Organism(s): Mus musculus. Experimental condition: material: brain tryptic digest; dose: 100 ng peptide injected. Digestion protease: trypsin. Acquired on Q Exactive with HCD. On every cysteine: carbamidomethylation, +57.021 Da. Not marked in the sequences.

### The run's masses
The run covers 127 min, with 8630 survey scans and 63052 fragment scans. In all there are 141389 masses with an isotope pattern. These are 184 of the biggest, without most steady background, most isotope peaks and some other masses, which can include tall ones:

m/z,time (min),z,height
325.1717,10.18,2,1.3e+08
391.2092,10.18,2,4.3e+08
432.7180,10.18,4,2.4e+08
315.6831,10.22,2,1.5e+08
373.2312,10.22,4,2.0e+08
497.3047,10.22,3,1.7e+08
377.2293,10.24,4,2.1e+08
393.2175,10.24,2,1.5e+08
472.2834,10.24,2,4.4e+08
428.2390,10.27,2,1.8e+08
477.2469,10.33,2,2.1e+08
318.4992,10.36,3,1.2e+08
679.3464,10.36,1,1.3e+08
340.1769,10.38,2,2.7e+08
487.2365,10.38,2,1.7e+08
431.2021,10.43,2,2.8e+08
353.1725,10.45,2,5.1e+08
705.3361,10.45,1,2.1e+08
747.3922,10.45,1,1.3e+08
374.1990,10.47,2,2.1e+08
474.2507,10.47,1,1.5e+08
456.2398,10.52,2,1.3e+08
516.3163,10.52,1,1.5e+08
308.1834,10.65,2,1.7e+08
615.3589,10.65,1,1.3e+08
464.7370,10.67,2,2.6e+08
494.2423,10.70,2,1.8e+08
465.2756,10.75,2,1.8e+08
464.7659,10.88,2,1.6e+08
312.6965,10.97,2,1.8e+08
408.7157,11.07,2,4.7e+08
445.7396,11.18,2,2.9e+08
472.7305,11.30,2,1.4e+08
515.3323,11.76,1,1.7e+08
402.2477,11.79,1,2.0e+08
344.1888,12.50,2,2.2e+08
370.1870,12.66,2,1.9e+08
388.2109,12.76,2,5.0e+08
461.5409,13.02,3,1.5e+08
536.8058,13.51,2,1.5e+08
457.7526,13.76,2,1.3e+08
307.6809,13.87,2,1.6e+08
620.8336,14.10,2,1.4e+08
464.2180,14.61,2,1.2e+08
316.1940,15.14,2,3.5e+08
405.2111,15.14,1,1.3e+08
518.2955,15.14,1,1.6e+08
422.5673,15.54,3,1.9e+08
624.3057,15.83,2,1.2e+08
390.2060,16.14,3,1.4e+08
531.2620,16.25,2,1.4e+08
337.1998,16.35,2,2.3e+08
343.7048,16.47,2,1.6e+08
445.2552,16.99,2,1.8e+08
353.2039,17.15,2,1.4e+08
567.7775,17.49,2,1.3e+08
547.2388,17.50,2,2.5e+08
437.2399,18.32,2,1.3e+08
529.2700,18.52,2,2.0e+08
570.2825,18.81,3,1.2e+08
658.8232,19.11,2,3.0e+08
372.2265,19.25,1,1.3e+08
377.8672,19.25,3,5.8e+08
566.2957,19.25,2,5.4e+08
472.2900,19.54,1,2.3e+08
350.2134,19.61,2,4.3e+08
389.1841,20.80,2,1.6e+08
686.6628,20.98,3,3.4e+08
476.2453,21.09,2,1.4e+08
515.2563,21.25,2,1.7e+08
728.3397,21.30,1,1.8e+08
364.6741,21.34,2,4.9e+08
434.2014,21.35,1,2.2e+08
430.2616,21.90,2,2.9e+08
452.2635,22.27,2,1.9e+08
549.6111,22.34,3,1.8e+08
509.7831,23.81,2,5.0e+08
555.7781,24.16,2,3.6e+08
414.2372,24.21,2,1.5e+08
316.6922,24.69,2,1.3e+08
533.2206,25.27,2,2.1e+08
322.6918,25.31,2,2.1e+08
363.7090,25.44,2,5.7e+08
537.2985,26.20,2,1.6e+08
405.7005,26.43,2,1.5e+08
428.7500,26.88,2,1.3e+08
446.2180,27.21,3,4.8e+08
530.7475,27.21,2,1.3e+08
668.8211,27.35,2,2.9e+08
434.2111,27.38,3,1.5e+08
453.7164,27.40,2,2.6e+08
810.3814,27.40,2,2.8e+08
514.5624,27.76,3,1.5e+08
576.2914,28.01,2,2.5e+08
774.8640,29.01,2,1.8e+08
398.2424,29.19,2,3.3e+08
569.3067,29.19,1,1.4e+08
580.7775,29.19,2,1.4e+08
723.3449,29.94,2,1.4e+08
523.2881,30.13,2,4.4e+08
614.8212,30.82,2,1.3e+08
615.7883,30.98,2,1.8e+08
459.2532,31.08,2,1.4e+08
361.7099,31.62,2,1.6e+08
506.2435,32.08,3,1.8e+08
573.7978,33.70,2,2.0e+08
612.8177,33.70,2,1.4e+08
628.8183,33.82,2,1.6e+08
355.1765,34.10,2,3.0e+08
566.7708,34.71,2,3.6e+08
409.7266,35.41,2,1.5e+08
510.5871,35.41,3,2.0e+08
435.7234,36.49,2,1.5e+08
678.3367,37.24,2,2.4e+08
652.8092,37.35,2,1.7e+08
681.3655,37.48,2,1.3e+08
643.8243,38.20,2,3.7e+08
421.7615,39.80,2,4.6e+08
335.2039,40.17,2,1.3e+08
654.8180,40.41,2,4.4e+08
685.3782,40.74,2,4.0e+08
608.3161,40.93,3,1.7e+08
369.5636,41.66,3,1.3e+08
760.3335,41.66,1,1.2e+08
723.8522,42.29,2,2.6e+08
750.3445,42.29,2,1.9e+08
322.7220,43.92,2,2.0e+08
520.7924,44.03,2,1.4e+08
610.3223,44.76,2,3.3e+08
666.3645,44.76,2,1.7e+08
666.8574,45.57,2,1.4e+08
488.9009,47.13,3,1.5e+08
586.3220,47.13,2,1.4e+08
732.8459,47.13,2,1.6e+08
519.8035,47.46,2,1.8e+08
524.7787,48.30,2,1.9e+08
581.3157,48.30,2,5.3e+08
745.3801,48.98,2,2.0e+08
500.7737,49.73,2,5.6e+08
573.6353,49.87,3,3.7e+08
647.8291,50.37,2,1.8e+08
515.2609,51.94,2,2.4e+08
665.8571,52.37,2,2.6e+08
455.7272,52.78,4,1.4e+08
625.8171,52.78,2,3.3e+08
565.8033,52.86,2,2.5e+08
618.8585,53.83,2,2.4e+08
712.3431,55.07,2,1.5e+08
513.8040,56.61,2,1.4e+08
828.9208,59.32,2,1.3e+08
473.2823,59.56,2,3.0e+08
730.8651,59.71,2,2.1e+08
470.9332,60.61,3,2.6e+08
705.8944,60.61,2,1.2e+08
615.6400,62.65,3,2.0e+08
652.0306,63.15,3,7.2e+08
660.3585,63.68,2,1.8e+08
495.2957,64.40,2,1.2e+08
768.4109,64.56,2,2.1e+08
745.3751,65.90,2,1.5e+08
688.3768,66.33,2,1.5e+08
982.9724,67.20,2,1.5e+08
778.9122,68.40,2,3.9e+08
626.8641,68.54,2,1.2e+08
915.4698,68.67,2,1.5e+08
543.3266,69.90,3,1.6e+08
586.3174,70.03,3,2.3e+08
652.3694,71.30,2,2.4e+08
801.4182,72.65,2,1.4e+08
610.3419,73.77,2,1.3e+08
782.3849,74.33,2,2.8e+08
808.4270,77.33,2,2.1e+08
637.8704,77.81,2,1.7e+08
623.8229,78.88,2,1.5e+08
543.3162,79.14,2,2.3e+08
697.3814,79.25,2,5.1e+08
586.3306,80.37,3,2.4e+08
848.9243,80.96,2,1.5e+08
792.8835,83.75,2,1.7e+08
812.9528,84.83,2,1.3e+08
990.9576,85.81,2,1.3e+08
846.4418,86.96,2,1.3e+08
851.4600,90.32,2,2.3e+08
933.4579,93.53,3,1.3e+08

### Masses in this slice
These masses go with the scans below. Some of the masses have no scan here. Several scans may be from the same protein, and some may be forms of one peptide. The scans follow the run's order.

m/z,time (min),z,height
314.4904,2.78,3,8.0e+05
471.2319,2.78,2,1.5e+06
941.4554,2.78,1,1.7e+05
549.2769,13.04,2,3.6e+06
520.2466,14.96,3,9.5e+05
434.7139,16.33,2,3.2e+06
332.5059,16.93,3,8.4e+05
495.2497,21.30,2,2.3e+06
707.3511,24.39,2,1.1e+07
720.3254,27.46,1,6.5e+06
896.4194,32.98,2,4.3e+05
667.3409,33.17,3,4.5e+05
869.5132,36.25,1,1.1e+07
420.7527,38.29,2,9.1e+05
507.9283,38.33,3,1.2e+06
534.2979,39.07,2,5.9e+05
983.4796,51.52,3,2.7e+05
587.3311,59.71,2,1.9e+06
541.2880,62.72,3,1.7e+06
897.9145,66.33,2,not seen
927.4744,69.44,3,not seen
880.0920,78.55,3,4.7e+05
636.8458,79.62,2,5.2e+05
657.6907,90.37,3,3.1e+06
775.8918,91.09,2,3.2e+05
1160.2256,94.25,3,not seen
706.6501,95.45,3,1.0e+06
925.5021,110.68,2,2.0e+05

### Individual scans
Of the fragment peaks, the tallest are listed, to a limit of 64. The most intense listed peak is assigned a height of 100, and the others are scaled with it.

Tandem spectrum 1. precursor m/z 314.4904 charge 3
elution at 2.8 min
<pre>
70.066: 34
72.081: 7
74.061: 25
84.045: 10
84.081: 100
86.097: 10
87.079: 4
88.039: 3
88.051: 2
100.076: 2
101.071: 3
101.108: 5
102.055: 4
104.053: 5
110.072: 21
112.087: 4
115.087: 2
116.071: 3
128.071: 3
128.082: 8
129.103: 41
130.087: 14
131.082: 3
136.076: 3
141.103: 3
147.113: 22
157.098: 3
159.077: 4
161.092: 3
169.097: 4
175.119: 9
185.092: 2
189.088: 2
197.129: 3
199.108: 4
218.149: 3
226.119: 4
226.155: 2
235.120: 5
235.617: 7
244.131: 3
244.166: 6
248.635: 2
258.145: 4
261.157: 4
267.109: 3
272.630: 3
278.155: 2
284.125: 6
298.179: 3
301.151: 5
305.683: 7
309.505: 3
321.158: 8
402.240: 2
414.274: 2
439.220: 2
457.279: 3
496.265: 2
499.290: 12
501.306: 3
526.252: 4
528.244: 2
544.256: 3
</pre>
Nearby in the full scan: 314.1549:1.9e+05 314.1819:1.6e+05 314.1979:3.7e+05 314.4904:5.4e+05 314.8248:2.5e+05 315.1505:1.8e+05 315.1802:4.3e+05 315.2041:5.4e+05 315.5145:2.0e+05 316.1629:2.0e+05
Putative peptide: KGDPHEMK
Certainty: confident, 98%
Close rivals: -
Ion assignments: 70.066 -> immonium P, 74.061 -> y1^2, 84.045 -> immonium E-H2O, 84.081 -> immonium K-NH3, 88.039 -> immonium D, 101.108 -> a1, 102.055 -> immonium E, 104.053 -> immonium M, 110.072 -> immonium H, 129.103 -> y1-H2O, 130.087 -> y1-NH3, 147.113 -> y1, 169.097 -> b2-NH3, 272.630 -> y4^2, 278.155 -> y2, 284.125 -> b3-NH3, 301.151 -> b3, 321.158 -> y5^2, 544.256 -> y4

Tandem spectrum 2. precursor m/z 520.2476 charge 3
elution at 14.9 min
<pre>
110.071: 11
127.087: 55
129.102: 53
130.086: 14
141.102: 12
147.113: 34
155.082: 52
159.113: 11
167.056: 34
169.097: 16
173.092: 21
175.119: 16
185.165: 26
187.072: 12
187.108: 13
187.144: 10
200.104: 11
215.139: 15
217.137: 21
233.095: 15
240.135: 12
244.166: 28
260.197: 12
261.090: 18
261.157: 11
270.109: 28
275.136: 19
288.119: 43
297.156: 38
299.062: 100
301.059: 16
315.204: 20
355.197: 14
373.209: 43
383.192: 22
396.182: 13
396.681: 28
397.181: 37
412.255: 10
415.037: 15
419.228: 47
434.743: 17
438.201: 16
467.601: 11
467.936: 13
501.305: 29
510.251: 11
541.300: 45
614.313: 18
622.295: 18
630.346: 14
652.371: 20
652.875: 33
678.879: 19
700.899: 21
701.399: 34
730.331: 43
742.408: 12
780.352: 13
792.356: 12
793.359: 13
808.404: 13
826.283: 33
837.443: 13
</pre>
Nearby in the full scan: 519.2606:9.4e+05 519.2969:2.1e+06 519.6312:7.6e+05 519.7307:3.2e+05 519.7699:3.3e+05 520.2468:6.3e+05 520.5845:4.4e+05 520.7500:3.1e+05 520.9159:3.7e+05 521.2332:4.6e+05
Putative peptide: VSENEEEKPSDAPK
Certainty: confident, 99%
Close rivals: -
Ion assignments: 129.102 -> y1-H2O, 130.086 -> y1-NH3, 147.113 -> y1, 159.113 -> a2, 169.097 -> b2-H2O, 187.108 -> b2, 244.166 -> y2, 315.204 -> y3, 614.313 -> y6, 622.295 -> y11^2, 730.331 -> y13^2, 742.408 -> y7

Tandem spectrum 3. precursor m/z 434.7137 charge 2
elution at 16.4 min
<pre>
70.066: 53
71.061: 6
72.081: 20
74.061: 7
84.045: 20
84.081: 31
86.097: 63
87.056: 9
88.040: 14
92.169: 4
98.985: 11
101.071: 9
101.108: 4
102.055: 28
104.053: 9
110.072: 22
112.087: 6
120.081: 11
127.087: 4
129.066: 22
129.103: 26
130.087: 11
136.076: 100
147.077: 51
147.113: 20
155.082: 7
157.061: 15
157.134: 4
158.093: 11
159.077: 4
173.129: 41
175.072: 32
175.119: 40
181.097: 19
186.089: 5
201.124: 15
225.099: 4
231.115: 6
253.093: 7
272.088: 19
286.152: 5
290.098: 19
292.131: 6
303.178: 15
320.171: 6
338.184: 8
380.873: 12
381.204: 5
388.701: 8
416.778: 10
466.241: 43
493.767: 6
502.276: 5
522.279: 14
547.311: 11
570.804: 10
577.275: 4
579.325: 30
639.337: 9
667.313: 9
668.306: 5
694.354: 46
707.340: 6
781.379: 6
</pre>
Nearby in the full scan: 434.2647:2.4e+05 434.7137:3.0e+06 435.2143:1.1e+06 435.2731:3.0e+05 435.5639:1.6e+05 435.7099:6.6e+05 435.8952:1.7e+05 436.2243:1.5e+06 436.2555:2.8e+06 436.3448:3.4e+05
Putative peptide: SSDLYQR
Certainty: confident, 99%
Close rivals: -
Ion assignments: 84.045 -> immonium Q-NH3, 86.097 -> immonium L/I, 88.040 -> immonium D, 101.071 -> immonium Q, 112.087 -> immonium R-NH3, 136.076 -> immonium Y, 147.077 -> a2, 157.061 -> b2-H2O, 158.093 -> y1-NH3, 175.072 -> b2, 175.119 -> y1, 272.088 -> b3-H2O, 286.152 -> y2-NH3, 290.098 -> b3, 292.131 -> int. YQ, 303.178 -> y2, 466.241 -> y3, 579.325 -> y4, 694.354 -> y5, 781.379 -> y6

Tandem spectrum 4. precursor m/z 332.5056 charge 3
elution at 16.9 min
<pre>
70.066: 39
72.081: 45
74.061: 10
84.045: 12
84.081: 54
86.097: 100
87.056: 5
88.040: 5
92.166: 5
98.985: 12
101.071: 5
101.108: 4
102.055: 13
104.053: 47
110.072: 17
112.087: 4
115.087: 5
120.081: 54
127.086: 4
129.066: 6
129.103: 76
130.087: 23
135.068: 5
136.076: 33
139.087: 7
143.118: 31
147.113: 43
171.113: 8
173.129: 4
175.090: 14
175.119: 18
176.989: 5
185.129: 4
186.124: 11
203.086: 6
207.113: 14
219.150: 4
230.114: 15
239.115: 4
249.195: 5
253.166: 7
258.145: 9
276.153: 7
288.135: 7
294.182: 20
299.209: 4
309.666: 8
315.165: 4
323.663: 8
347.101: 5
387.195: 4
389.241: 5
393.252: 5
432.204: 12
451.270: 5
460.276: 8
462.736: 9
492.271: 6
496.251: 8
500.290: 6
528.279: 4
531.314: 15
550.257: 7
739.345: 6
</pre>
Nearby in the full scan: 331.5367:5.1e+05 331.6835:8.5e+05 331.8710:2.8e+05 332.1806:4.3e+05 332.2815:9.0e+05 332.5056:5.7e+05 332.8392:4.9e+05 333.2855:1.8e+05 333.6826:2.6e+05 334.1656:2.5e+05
Putative peptide: AGKCDAVFK
Certainty: confident, 99%
Close rivals: -
Ion assignments: 72.081 -> immonium V, 74.061 -> y1^2, 84.081 -> immonium K-NH3, 88.040 -> immonium D, 101.071 -> a2, 101.108 -> immonium K, 120.081 -> b3-H2O^2, 129.066 -> b2, 129.103 -> y1-H2O, 130.087 -> y1-NH3, 147.113 -> y1, 294.182 -> y2, 347.101 -> int. CDA, 393.252 -> y3, 462.736 -> y8^2, 739.345 -> y6

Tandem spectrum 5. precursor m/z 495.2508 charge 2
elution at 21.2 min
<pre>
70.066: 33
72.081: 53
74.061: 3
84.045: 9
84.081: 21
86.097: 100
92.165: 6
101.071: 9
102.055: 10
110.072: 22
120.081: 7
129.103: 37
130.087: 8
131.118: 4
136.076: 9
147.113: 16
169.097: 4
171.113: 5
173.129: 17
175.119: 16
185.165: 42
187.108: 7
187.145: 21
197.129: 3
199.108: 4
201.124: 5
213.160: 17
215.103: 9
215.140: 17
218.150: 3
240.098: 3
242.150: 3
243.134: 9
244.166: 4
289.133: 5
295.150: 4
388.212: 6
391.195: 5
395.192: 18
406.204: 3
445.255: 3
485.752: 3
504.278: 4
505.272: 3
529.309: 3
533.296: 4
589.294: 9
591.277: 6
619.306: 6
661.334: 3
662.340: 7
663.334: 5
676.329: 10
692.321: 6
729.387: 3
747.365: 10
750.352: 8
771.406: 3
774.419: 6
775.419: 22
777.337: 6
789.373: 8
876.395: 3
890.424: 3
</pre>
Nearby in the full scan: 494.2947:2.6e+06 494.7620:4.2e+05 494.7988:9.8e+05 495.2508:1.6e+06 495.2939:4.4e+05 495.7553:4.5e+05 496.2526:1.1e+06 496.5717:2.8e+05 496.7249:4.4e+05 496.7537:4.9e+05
Putative peptide: LEQDLSER
Certainty: probable, 95%
Close rivals: -
Ion assignments: 84.045 -> immonium E-H2O, 86.097 -> immonium L/I, 101.071 -> immonium Q, 102.055 -> immonium E, 175.119 -> y1, 215.140 -> a2, 243.134 -> b2, 391.195 -> y3, 504.278 -> y4, 619.306 -> y5, 747.365 -> y6

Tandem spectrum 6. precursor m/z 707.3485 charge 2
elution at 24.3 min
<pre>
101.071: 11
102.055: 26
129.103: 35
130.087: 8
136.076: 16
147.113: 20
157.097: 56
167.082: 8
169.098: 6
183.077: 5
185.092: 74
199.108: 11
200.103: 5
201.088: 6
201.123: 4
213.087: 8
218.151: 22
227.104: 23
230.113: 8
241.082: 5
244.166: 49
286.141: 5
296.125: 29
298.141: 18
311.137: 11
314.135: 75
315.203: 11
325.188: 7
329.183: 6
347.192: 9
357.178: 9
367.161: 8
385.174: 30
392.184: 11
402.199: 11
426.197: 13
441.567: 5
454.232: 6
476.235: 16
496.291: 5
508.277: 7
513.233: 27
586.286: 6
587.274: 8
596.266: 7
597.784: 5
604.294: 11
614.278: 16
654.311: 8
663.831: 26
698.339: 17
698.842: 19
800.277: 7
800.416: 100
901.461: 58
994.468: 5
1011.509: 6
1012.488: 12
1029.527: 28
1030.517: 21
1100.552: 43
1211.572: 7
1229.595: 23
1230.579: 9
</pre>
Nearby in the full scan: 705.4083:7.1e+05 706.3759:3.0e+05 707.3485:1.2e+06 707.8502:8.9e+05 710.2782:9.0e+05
Putative peptide: SPEAQTPVQEEAK
Certainty: confident, 99%
Close rivals: -
Ion assignments: 101.071 -> immonium Q, 102.055 -> immonium E, 129.103 -> y1-H2O, 130.087 -> y1-NH3, 147.113 -> y1, 157.097 -> a2, 167.082 -> b2-H2O, 183.077 -> int. EA-H2O, 185.092 -> b2, 199.108 -> int. TP, 200.103 -> int. AQ, 201.088 -> int. EA, 201.123 -> y2-NH3, 218.151 -> y2, 227.104 -> int. PE, 230.113 -> int. QT, 286.141 -> a3, 296.125 -> b3-H2O, 298.141 -> int. PEA, 314.135 -> b3, 325.188 -> int. PVQ, 329.183 -> y3-H2O, 347.192 -> y3, 357.178 -> a4, 367.161 -> b4-H2O, 385.174 -> b4, 426.197 -> int. PEAQ, 454.232 -> int. PVQE, 476.235 -> y4, 513.233 -> b5, 586.286 -> y5-H2O, 587.274 -> y5-NH3, 596.266 -> b6-H2O, 604.294 -> y5, 614.278 -> b6, 654.311 -> int. PVQEEA, 663.831 -> y12^2, 698.339 -> precursor-H2O^2, 698.842 -> precursor-NH3^2, 800.416 -> y7, 901.461 -> y8, 1011.509 -> y9-H2O, 1012.488 -> y9-NH3, 1029.527 -> y9, 1100.552 -> y10, 1229.595 -> y11

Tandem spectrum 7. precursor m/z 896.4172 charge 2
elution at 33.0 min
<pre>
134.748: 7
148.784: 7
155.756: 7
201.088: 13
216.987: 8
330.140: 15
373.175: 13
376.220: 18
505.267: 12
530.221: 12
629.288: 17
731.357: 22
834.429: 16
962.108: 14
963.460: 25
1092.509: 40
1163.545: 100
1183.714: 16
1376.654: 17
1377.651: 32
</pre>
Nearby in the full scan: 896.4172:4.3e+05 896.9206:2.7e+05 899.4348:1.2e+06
Putative peptide: AESQNVAEESELETQK
Certainty: confident, 99%
Close rivals: -
Ion assignments: 201.088 -> b2, 330.140 -> int. SQN, 376.220 -> y3, 505.267 -> y4, 530.221 -> b5, 629.288 -> b6, 834.429 -> y7, 963.460 -> y8, 1092.509 -> y9, 1163.545 -> y10, 1376.654 -> y12

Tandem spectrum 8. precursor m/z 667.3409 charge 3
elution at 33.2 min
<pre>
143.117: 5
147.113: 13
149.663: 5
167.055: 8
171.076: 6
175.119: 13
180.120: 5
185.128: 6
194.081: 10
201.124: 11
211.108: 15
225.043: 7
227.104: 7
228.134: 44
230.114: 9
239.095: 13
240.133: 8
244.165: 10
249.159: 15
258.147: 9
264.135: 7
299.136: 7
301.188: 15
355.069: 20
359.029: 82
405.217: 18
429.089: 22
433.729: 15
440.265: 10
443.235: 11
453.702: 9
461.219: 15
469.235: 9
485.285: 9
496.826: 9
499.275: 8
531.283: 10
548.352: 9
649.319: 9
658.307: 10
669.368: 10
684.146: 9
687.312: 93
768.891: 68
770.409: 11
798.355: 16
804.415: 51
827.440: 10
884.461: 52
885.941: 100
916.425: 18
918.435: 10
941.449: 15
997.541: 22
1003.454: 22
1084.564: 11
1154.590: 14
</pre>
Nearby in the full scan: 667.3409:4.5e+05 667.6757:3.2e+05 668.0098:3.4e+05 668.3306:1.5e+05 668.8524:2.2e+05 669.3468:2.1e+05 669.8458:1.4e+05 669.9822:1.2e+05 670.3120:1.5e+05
Putative peptide: RPSVTQGTGLSTQPECGPK
Certainty: confident, 99%
Close rivals: -
Ion assignments: 147.113 -> y1, 240.133 -> int. GLS-H2O, 244.165 -> y2, 258.147 -> int. GLS, 301.188 -> y3, 405.217 -> b8-H2O^2, 433.729 -> b9-H2O^2, 440.265 -> b4, 461.219 -> y4, 499.275 -> b10^2, 669.368 -> b6, 687.312 -> y6, 798.355 -> y7-NH3, 827.440 -> b8, 884.461 -> b9, 916.425 -> y8, 918.435 -> b18-H2O^2, 997.541 -> b10, 1003.454 -> y9, 1084.564 -> b11

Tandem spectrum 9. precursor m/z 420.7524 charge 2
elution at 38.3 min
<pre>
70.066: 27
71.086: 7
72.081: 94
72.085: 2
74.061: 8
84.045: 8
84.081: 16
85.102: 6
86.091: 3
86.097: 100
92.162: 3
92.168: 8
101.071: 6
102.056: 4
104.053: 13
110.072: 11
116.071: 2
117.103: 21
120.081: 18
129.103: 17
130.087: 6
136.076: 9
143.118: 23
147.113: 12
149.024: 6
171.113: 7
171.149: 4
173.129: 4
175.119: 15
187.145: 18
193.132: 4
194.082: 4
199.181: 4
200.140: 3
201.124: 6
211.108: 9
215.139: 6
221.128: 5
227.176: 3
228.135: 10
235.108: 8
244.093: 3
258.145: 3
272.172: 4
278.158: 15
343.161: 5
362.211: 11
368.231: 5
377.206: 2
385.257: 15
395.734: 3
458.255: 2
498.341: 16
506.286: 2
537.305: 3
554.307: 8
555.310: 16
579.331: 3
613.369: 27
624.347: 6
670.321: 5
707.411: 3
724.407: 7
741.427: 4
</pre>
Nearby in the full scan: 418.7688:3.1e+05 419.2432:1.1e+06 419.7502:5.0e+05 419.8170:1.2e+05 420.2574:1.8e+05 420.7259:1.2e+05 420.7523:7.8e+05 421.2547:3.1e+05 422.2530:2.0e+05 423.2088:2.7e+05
Putative peptide: VQDLPLR
Certainty: confident, 99%
Close rivals: -
Ion assignments: 70.066 -> immonium P, 72.081 -> immonium V, 84.045 -> immonium Q-NH3, 86.097 -> immonium L/I, 101.071 -> immonium Q, 175.119 -> y1, 200.140 -> a2, 211.108 -> b2-NH3, 228.135 -> b2, 244.093 -> int. QD, 343.161 -> b3, 362.211 -> y6-H2O^2, 368.231 -> y3-NH3, 385.257 -> y3, 498.341 -> y4, 613.369 -> y5, 724.407 -> y6-NH3, 741.427 -> y6

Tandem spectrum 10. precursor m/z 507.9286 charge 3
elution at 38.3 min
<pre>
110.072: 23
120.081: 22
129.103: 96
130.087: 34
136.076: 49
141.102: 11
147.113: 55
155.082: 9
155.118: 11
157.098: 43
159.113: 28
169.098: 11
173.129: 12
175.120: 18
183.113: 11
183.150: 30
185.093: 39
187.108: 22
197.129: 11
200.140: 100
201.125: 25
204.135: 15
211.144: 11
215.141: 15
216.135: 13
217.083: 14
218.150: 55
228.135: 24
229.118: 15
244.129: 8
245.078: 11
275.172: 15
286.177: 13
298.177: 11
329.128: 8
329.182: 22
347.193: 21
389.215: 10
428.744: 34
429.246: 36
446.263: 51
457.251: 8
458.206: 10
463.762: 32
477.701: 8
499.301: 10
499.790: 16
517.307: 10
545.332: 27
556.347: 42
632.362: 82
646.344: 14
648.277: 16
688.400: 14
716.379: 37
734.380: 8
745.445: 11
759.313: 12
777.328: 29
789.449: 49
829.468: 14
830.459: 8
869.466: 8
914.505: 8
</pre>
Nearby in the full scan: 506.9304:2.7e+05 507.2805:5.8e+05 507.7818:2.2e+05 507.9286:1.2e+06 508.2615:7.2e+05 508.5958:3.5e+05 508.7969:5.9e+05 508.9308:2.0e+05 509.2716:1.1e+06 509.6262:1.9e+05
Putative peptide: SKDTTDELSVVEAK
Certainty: confident, 99%
Close rivals: -
Ion assignments: 129.103 -> y1-H2O, 130.087 -> y1-NH3, 147.113 -> y1, 200.140 -> y2-H2O, 201.125 -> y2-NH3, 216.135 -> b2, 218.150 -> y2, 286.177 -> int. SVV, 329.182 -> y3-H2O, 347.193 -> y3, 428.744 -> y8-H2O^2, 429.246 -> y8-H2O^2 M+1, 446.263 -> y4, 545.332 -> y5, 632.362 -> y6, 745.445 -> y7, 759.313 -> b7-H2O, 777.328 -> b7

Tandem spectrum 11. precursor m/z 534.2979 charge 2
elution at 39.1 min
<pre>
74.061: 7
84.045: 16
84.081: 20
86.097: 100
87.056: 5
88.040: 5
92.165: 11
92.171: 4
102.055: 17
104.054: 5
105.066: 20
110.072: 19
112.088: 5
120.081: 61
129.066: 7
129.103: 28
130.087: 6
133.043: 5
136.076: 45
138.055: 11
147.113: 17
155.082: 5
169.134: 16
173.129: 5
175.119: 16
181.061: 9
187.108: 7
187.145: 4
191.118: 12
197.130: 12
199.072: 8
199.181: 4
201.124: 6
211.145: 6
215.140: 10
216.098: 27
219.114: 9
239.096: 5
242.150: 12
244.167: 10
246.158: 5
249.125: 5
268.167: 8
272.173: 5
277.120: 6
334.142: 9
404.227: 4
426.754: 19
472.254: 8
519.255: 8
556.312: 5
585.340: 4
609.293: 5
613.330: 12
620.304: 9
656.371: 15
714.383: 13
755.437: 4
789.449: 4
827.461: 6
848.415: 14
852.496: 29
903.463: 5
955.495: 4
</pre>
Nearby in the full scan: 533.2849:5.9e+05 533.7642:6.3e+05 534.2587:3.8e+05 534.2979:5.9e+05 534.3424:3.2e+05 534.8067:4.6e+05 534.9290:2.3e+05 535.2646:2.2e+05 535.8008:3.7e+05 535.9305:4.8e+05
Putative peptide: SQPVALPEAR
Certainty: confident, 99%
Close rivals: -
Ion assignments: 84.045 -> immonium E-H2O, 86.097 -> immonium L/I, 102.055 -> immonium E, 112.088 -> immonium R-NH3, 175.119 -> y1, 199.072 -> b2-NH3, 216.098 -> b2, 246.158 -> y2, 268.167 -> int. PVA, 426.754 -> y8^2, 472.254 -> y4, 585.340 -> y5, 656.371 -> y6, 755.437 -> y7, 852.496 -> y8
Probably co-isolated: FADLTDAASR [z=2] - 219.114 -> b2, 334.142 -> b3, 404.227 -> y4, 519.255 -> y5, 620.304 -> y6, 848.415 -> y8

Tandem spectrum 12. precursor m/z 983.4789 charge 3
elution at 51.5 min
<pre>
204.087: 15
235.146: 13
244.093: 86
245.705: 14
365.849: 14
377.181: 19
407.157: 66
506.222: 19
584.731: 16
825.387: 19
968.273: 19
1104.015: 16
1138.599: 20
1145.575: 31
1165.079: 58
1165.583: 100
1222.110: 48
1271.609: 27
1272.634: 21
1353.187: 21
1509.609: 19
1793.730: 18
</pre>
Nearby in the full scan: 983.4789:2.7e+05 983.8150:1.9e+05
Putative peptide: DQYVNPNSQTTLGQEKPSEQEISEVK
Certainty: possible, 60%
Close rivals: -
Ion assignments: 244.093 -> b2, 377.181 -> int. YVN, 407.157 -> b3, 506.222 -> b4, 1145.575 -> y10, 1165.079 -> y21^2, 1165.583 -> y21^2 M+1, 1222.110 -> y22^2, 1353.187 -> y24^2

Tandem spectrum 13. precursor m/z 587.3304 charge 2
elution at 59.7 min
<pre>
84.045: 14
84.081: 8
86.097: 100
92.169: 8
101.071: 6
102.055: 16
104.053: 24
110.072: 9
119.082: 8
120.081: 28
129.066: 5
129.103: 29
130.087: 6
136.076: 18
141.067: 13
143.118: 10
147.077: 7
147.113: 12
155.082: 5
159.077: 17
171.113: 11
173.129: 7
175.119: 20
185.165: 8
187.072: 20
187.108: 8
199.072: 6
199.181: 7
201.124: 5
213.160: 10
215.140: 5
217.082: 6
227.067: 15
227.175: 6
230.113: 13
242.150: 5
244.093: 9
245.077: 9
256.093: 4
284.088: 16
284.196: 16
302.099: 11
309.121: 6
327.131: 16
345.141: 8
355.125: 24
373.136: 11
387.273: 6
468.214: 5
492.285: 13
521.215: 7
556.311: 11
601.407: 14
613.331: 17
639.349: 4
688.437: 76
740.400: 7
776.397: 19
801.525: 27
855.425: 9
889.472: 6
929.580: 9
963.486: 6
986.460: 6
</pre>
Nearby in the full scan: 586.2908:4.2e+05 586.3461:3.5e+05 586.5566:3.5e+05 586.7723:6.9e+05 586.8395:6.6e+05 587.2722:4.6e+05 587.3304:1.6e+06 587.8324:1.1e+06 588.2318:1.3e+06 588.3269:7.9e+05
Putative peptide: EDGAISTIVLR
Certainty: confident, 99%
Close rivals: -
Ion assignments: 84.045 -> immonium E-H2O, 86.097 -> immonium L/I, 101.071 -> int. GA-CO, 102.055 -> a1, 129.066 -> int. GA, 173.129 -> int. IS-CO, 175.119 -> y1, 185.165 -> int. IV-CO, 201.124 -> int. IS, 213.160 -> int. IV, 215.140 -> int. TI, 217.082 -> a2, 227.067 -> b2-H2O, 242.150 -> int. GAI, 244.093 -> int. DGA, 245.077 -> b2, 284.088 -> b3-H2O, 302.099 -> b3, 345.141 -> a4, 355.125 -> b4-H2O, 373.136 -> b4, 387.273 -> y3, 468.214 -> b5-H2O, 601.407 -> y5, 688.437 -> y6, 801.525 -> y7, 929.580 -> y9
Probably co-isolated: GEMDTFPTFK [z=2] - 147.113 -> y1, 187.072 -> b2, 492.285 -> y4, 639.349 -> y5, 740.400 -> y6, 855.425 -> y7

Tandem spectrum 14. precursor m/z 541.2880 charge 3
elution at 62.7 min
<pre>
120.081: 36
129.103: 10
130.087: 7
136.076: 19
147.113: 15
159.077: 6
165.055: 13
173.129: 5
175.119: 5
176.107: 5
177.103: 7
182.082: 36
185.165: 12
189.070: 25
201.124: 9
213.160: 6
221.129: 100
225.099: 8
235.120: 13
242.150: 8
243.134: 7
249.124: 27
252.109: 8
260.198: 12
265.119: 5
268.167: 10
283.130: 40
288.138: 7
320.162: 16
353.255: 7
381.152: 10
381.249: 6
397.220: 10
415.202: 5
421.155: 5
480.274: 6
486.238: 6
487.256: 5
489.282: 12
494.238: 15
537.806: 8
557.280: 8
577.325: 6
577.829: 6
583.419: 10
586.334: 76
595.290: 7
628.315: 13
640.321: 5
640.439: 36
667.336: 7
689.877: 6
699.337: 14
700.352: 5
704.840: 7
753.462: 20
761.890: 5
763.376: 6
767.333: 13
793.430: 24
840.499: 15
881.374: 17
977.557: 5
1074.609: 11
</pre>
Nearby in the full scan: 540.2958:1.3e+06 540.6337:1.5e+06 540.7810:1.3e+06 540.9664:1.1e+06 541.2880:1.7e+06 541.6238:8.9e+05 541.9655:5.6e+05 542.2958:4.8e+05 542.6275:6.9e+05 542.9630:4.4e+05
Putative peptide: TFAMPPHSPSLIAPR
Certainty: confident, 99%
Close rivals: -
Ion assignments: 120.081 -> immonium F, 175.119 -> y1, 221.129 -> a2, 249.124 -> b2, 320.162 -> b3, 480.274 -> y9-H2O^2, 489.282 -> y9^2, 537.806 -> y10^2, 577.325 -> y11-H2O^2, 577.829 -> y11-H2O^2 M+1, 586.334 -> y11^2, 753.462 -> y7, 840.499 -> y8, 977.557 -> y9, 1074.609 -> y10

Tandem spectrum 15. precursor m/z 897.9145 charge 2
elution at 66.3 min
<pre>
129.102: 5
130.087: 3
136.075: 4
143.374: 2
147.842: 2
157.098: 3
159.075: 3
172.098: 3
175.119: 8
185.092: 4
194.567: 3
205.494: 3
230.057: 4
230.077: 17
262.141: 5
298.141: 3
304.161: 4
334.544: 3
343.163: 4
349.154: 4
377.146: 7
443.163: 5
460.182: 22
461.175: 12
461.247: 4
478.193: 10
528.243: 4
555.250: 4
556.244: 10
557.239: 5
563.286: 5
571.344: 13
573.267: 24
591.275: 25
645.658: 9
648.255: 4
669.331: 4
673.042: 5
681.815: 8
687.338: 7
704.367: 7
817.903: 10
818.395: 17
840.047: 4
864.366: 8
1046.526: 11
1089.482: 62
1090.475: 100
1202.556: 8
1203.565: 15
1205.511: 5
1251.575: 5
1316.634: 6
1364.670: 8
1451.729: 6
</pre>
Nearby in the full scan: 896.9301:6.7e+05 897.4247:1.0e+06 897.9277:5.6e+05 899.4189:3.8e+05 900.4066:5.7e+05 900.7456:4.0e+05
Putative peptide: MVTCVPASEQVGCAER with an M+1 precursor
Certainty: possible, 50%
Close rivals: PSGSPSFWNRDEASTR with an M+1 precursor, unlikely, 10%
The fragments do not clearly separate these candidates.
Ion assignments (best match): 175.119 -> y1, 304.161 -> y2, 1202.556 -> b11, 1203.565 -> b11 M+1

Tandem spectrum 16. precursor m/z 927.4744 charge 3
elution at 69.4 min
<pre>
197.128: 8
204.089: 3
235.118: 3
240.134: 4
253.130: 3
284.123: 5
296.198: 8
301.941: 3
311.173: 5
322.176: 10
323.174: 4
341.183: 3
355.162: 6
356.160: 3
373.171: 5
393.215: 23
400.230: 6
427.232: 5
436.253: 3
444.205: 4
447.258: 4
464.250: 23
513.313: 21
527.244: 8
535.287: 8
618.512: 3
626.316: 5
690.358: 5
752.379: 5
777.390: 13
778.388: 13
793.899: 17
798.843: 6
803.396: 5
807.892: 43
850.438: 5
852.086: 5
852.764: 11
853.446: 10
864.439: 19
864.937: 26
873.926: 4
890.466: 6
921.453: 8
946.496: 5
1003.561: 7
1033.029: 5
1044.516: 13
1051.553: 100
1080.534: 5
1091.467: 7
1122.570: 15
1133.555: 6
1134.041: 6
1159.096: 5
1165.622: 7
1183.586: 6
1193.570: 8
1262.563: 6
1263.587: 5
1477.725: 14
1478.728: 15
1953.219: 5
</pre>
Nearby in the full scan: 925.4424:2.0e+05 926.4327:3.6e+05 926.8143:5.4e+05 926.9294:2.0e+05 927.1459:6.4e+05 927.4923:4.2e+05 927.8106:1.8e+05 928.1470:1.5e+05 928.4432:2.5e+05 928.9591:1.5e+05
Putative peptide: not identified

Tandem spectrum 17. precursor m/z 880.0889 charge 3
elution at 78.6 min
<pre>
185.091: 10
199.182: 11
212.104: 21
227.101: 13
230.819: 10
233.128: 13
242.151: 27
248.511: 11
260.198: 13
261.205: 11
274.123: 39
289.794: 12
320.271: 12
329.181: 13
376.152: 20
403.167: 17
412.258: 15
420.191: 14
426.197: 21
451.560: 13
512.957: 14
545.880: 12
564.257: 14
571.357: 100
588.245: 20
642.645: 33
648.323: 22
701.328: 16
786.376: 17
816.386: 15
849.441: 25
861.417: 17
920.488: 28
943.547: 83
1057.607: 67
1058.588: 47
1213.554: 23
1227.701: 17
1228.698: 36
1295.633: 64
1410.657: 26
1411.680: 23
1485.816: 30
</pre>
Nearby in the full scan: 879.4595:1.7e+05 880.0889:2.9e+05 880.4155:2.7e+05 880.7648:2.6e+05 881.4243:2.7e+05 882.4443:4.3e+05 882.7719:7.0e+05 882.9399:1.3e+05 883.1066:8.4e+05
Putative peptide: IQSWSTTNPNVDPYDAYDPSVLR
Certainty: probable, 90%
Close rivals: -
Ion assignments: 242.151 -> b2, 329.181 -> b3, 376.152 -> int. DPY, 426.197 -> int. PNVD, 571.357 -> y5, 648.323 -> y11^2, 786.376 -> b7-H2O, 849.441 -> y7, 920.488 -> y8, 1295.633 -> y11, 1410.657 -> y12

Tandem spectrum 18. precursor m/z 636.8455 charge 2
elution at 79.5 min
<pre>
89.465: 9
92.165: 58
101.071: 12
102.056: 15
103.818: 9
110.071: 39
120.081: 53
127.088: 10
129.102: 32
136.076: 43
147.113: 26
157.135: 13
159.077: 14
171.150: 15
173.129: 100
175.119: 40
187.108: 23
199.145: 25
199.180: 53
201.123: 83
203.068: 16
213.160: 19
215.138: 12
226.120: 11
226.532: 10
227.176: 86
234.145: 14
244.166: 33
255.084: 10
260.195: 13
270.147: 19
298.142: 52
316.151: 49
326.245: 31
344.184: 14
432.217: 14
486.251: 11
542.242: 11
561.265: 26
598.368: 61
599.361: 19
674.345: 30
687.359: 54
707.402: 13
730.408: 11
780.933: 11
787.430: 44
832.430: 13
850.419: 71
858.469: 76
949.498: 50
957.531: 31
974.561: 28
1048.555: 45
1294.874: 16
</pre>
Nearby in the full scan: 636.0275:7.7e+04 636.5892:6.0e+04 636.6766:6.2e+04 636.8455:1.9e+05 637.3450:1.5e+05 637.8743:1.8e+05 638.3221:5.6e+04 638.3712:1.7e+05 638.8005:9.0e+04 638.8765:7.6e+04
Putative peptide: DSLVALLEEQR
Certainty: confident, 99%
Close rivals: -
Ion assignments: 101.071 -> immonium Q, 102.056 -> immonium E, 175.119 -> y1, 203.068 -> b2, 298.142 -> b3-H2O, 316.151 -> b3, 432.217 -> y3, 486.251 -> b5, 561.265 -> y4, 674.345 -> y5, 787.430 -> y6, 858.469 -> y7, 957.531 -> y8

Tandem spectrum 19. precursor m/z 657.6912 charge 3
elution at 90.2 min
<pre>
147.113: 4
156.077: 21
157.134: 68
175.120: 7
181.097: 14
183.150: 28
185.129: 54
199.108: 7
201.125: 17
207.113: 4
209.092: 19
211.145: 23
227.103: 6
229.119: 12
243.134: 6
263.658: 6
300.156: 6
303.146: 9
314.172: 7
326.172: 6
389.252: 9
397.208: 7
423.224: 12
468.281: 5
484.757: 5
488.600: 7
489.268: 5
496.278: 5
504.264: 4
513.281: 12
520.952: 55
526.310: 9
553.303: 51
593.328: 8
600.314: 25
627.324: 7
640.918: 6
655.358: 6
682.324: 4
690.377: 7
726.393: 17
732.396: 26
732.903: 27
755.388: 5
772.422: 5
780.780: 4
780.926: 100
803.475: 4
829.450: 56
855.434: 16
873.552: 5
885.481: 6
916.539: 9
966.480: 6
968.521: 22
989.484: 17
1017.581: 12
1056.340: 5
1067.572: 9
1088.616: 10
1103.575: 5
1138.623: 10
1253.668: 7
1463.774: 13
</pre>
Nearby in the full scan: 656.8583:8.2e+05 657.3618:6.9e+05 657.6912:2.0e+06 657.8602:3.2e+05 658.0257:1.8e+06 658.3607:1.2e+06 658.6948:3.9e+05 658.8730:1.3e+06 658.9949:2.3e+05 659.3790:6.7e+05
Putative peptide: AIEPPPLDAVIEAEHTLR
Certainty: confident, 99%
Close rivals: -
Ion assignments: 157.134 -> a2, 175.120 -> y1, 183.150 -> int. PL-CO, 185.129 -> b2, 199.108 -> int. EP-CO, 201.125 -> int. LD-CO, 209.092 -> int. EP-H2O, 211.145 -> int. PL, 227.103 -> int. EP, 229.119 -> int. LD, 243.134 -> int. IE, 263.658 -> y4^2, 300.156 -> int. LDA, 314.172 -> b3, 326.172 -> int. PLD, 389.252 -> y3, 397.208 -> int. PLDA, 423.224 -> int. PPLD, 484.757 -> y8^2, 496.278 -> int. PLDAV, 526.310 -> y4, 553.303 -> y15^3, 593.328 -> int. PPLDAV, 627.324 -> y11^2, 655.358 -> y5, 726.393 -> y6, 732.396 -> y13^2, 732.903 -> y13^2 M+1, 772.422 -> y14-NH3^2, 780.926 -> y14^2, 829.450 -> y15^2, 855.434 -> y7, 968.521 -> y8, 1067.572 -> y9, 1138.623 -> y10, 1253.668 -> y11, 1463.774 -> y13

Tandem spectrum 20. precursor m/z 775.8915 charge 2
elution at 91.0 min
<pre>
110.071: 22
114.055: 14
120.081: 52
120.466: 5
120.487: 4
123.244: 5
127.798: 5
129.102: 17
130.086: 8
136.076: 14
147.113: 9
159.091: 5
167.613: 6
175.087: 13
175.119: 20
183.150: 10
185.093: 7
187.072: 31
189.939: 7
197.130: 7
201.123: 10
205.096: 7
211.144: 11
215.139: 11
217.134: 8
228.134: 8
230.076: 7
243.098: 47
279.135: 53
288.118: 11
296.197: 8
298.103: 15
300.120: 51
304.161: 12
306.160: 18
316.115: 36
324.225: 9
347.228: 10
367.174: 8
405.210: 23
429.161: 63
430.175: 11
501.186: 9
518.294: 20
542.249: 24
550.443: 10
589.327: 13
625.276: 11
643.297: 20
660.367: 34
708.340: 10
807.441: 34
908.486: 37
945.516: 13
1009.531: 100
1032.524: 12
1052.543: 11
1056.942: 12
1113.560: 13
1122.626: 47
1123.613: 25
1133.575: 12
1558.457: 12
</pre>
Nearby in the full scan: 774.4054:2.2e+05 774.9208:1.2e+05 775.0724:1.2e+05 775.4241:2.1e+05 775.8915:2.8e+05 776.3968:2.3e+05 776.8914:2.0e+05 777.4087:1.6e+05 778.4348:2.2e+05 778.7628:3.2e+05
Putative peptide: [Acetyl]-AEGEITTFAALTER
Certainty: confident, 99%
Close rivals: -
Ion assignments: 114.055 -> b1, 120.081 -> immonium F, 175.119 -> y1, 187.072 -> int. EG, 197.130 -> int. IT-H2O, 215.139 -> int. IT, 243.098 -> b2, 298.103 -> int. EGE-H2O, 300.120 -> b3, 304.161 -> y2, 316.115 -> int. EGE, 405.210 -> y3, 429.161 -> b4, 518.294 -> y4, 542.249 -> b5, 589.327 -> y5, 625.276 -> b6-H2O, 643.297 -> b6, 660.367 -> y6, 807.441 -> y7, 908.486 -> y8, 1009.531 -> y9, 1122.626 -> y10

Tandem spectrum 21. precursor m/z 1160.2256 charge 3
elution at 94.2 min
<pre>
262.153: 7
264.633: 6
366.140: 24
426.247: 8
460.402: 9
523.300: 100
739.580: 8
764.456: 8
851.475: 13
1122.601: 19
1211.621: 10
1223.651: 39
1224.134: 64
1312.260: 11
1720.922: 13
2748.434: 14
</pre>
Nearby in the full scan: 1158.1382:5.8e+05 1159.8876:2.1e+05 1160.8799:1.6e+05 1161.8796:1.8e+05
Putative peptide: unknown

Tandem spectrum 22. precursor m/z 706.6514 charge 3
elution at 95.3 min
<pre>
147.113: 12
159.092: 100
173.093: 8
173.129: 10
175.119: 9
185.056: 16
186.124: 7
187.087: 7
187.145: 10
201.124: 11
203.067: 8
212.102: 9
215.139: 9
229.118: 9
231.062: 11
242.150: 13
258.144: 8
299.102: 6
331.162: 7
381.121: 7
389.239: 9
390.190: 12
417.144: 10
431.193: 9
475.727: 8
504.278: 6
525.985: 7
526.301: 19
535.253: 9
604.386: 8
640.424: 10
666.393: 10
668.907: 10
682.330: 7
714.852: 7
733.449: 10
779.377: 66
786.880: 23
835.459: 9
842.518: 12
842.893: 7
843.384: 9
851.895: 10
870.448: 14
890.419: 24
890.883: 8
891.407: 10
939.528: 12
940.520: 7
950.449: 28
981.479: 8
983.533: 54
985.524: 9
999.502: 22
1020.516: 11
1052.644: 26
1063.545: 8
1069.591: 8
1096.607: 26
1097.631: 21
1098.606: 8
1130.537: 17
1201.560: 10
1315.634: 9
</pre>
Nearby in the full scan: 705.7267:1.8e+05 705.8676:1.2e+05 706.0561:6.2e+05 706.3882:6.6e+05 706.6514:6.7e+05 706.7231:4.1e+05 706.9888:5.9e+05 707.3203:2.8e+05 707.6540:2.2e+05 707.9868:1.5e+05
Putative peptide: DDWESGLNAMECALHLEK
Certainty: confident, 99%
Close rivals: -
Ion assignments: 147.113 -> y1, 159.092 -> immonium W, 203.067 -> a2, 231.062 -> b2, 258.144 -> y2-H2O, 389.239 -> y3, 417.144 -> b3, 526.301 -> y4, 714.852 -> y12^2, 786.880 -> y14^2, 842.893 -> y15-NH3^2, 870.448 -> y7, 981.479 -> y8-H2O, 999.502 -> y8, 1130.537 -> y9, 1201.560 -> y10, 1315.634 -> y11
Probably co-isolated: KGPNIVGPYGILQPFADAMK [z=3] - 186.124 -> b2, 535.253 -> y5, 666.393 -> b7, 779.377 -> y7, 983.533 -> b10, 1020.516 -> y9

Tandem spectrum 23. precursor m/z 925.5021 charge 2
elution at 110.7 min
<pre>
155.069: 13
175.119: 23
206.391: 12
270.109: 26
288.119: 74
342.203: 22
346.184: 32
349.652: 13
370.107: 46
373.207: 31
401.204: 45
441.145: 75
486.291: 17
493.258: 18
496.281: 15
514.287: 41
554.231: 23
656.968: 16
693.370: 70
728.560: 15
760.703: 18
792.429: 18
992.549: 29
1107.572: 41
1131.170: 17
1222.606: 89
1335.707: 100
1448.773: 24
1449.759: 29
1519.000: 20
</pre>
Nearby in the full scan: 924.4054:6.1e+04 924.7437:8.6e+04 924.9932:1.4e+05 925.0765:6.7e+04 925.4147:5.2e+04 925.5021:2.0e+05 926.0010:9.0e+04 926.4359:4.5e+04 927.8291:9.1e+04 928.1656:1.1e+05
Putative peptide: unknown

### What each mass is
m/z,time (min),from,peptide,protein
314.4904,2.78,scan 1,KGDPHEMK,Ndufa10
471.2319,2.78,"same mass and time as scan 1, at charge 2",KGDPHEMK,Ndufa10
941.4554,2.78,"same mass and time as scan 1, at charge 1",KGDPHEMK,Ndufa10
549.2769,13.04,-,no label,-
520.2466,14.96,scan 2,VSENEEEKPSDAPK,Mical3
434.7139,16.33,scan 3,SSDLYQR,Stxbp5l
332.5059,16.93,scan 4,AGKCDAVFK,Nrn1
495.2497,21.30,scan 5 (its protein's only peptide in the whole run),LEQDLSER,Lrsam1 (rests on one peptide)
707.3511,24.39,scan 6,SPEAQTPVQEEAK,Nefh
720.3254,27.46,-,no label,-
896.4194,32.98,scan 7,AESQNVAEESELETQK,Wdr44
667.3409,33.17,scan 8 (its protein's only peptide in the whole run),RPSVTQGTGLSTQPECGPK,Gba2 (rests on one peptide)
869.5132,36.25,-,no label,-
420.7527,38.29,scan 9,VQDLPLR,Lgi3
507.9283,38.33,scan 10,SKDTTDELSVVEAK,Gjc3
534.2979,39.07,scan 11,SQPVALPEAR,Mical3
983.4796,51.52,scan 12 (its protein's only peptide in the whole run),DQYVNPNSQTTLGQEKPSEQEISEVK (uncertain),"Arfgef1, if the peptide is right (rests on one peptide)"
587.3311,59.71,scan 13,EDGAISTIVLR,Cct8
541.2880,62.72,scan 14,TFAMPPHSPSLIAPR,Icam5
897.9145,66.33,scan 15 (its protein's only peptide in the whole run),MVTCVPASEQVGCAER with an M+1 precursor (uncertain),"Gba2, if the peptide is right (rests on one peptide)"
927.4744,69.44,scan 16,no label,-
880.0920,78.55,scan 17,IQSWSTTNPNVDPYDAYDPSVLR,Strn
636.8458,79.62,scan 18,DSLVALLEEQR,Mical3
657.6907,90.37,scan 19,AIEPPPLDAVIEAEHTLR,a variant or close relative of Dhx9
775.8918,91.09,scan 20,[Acetyl]-AEGEITTFAALTER,Fgf1
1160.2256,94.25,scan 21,no label,-
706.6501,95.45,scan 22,DDWESGLNAMECALHLEK,Fth1
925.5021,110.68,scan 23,no label,-

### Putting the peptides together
- Scans 2, 11 and 18: 3 peptides of [F-actin]-monooxygenase MICAL3 (Mical3, Q8CJ19). These scans cover residues 1130-1143, 1220-1229 and 1959-1969 of its 1993 residues.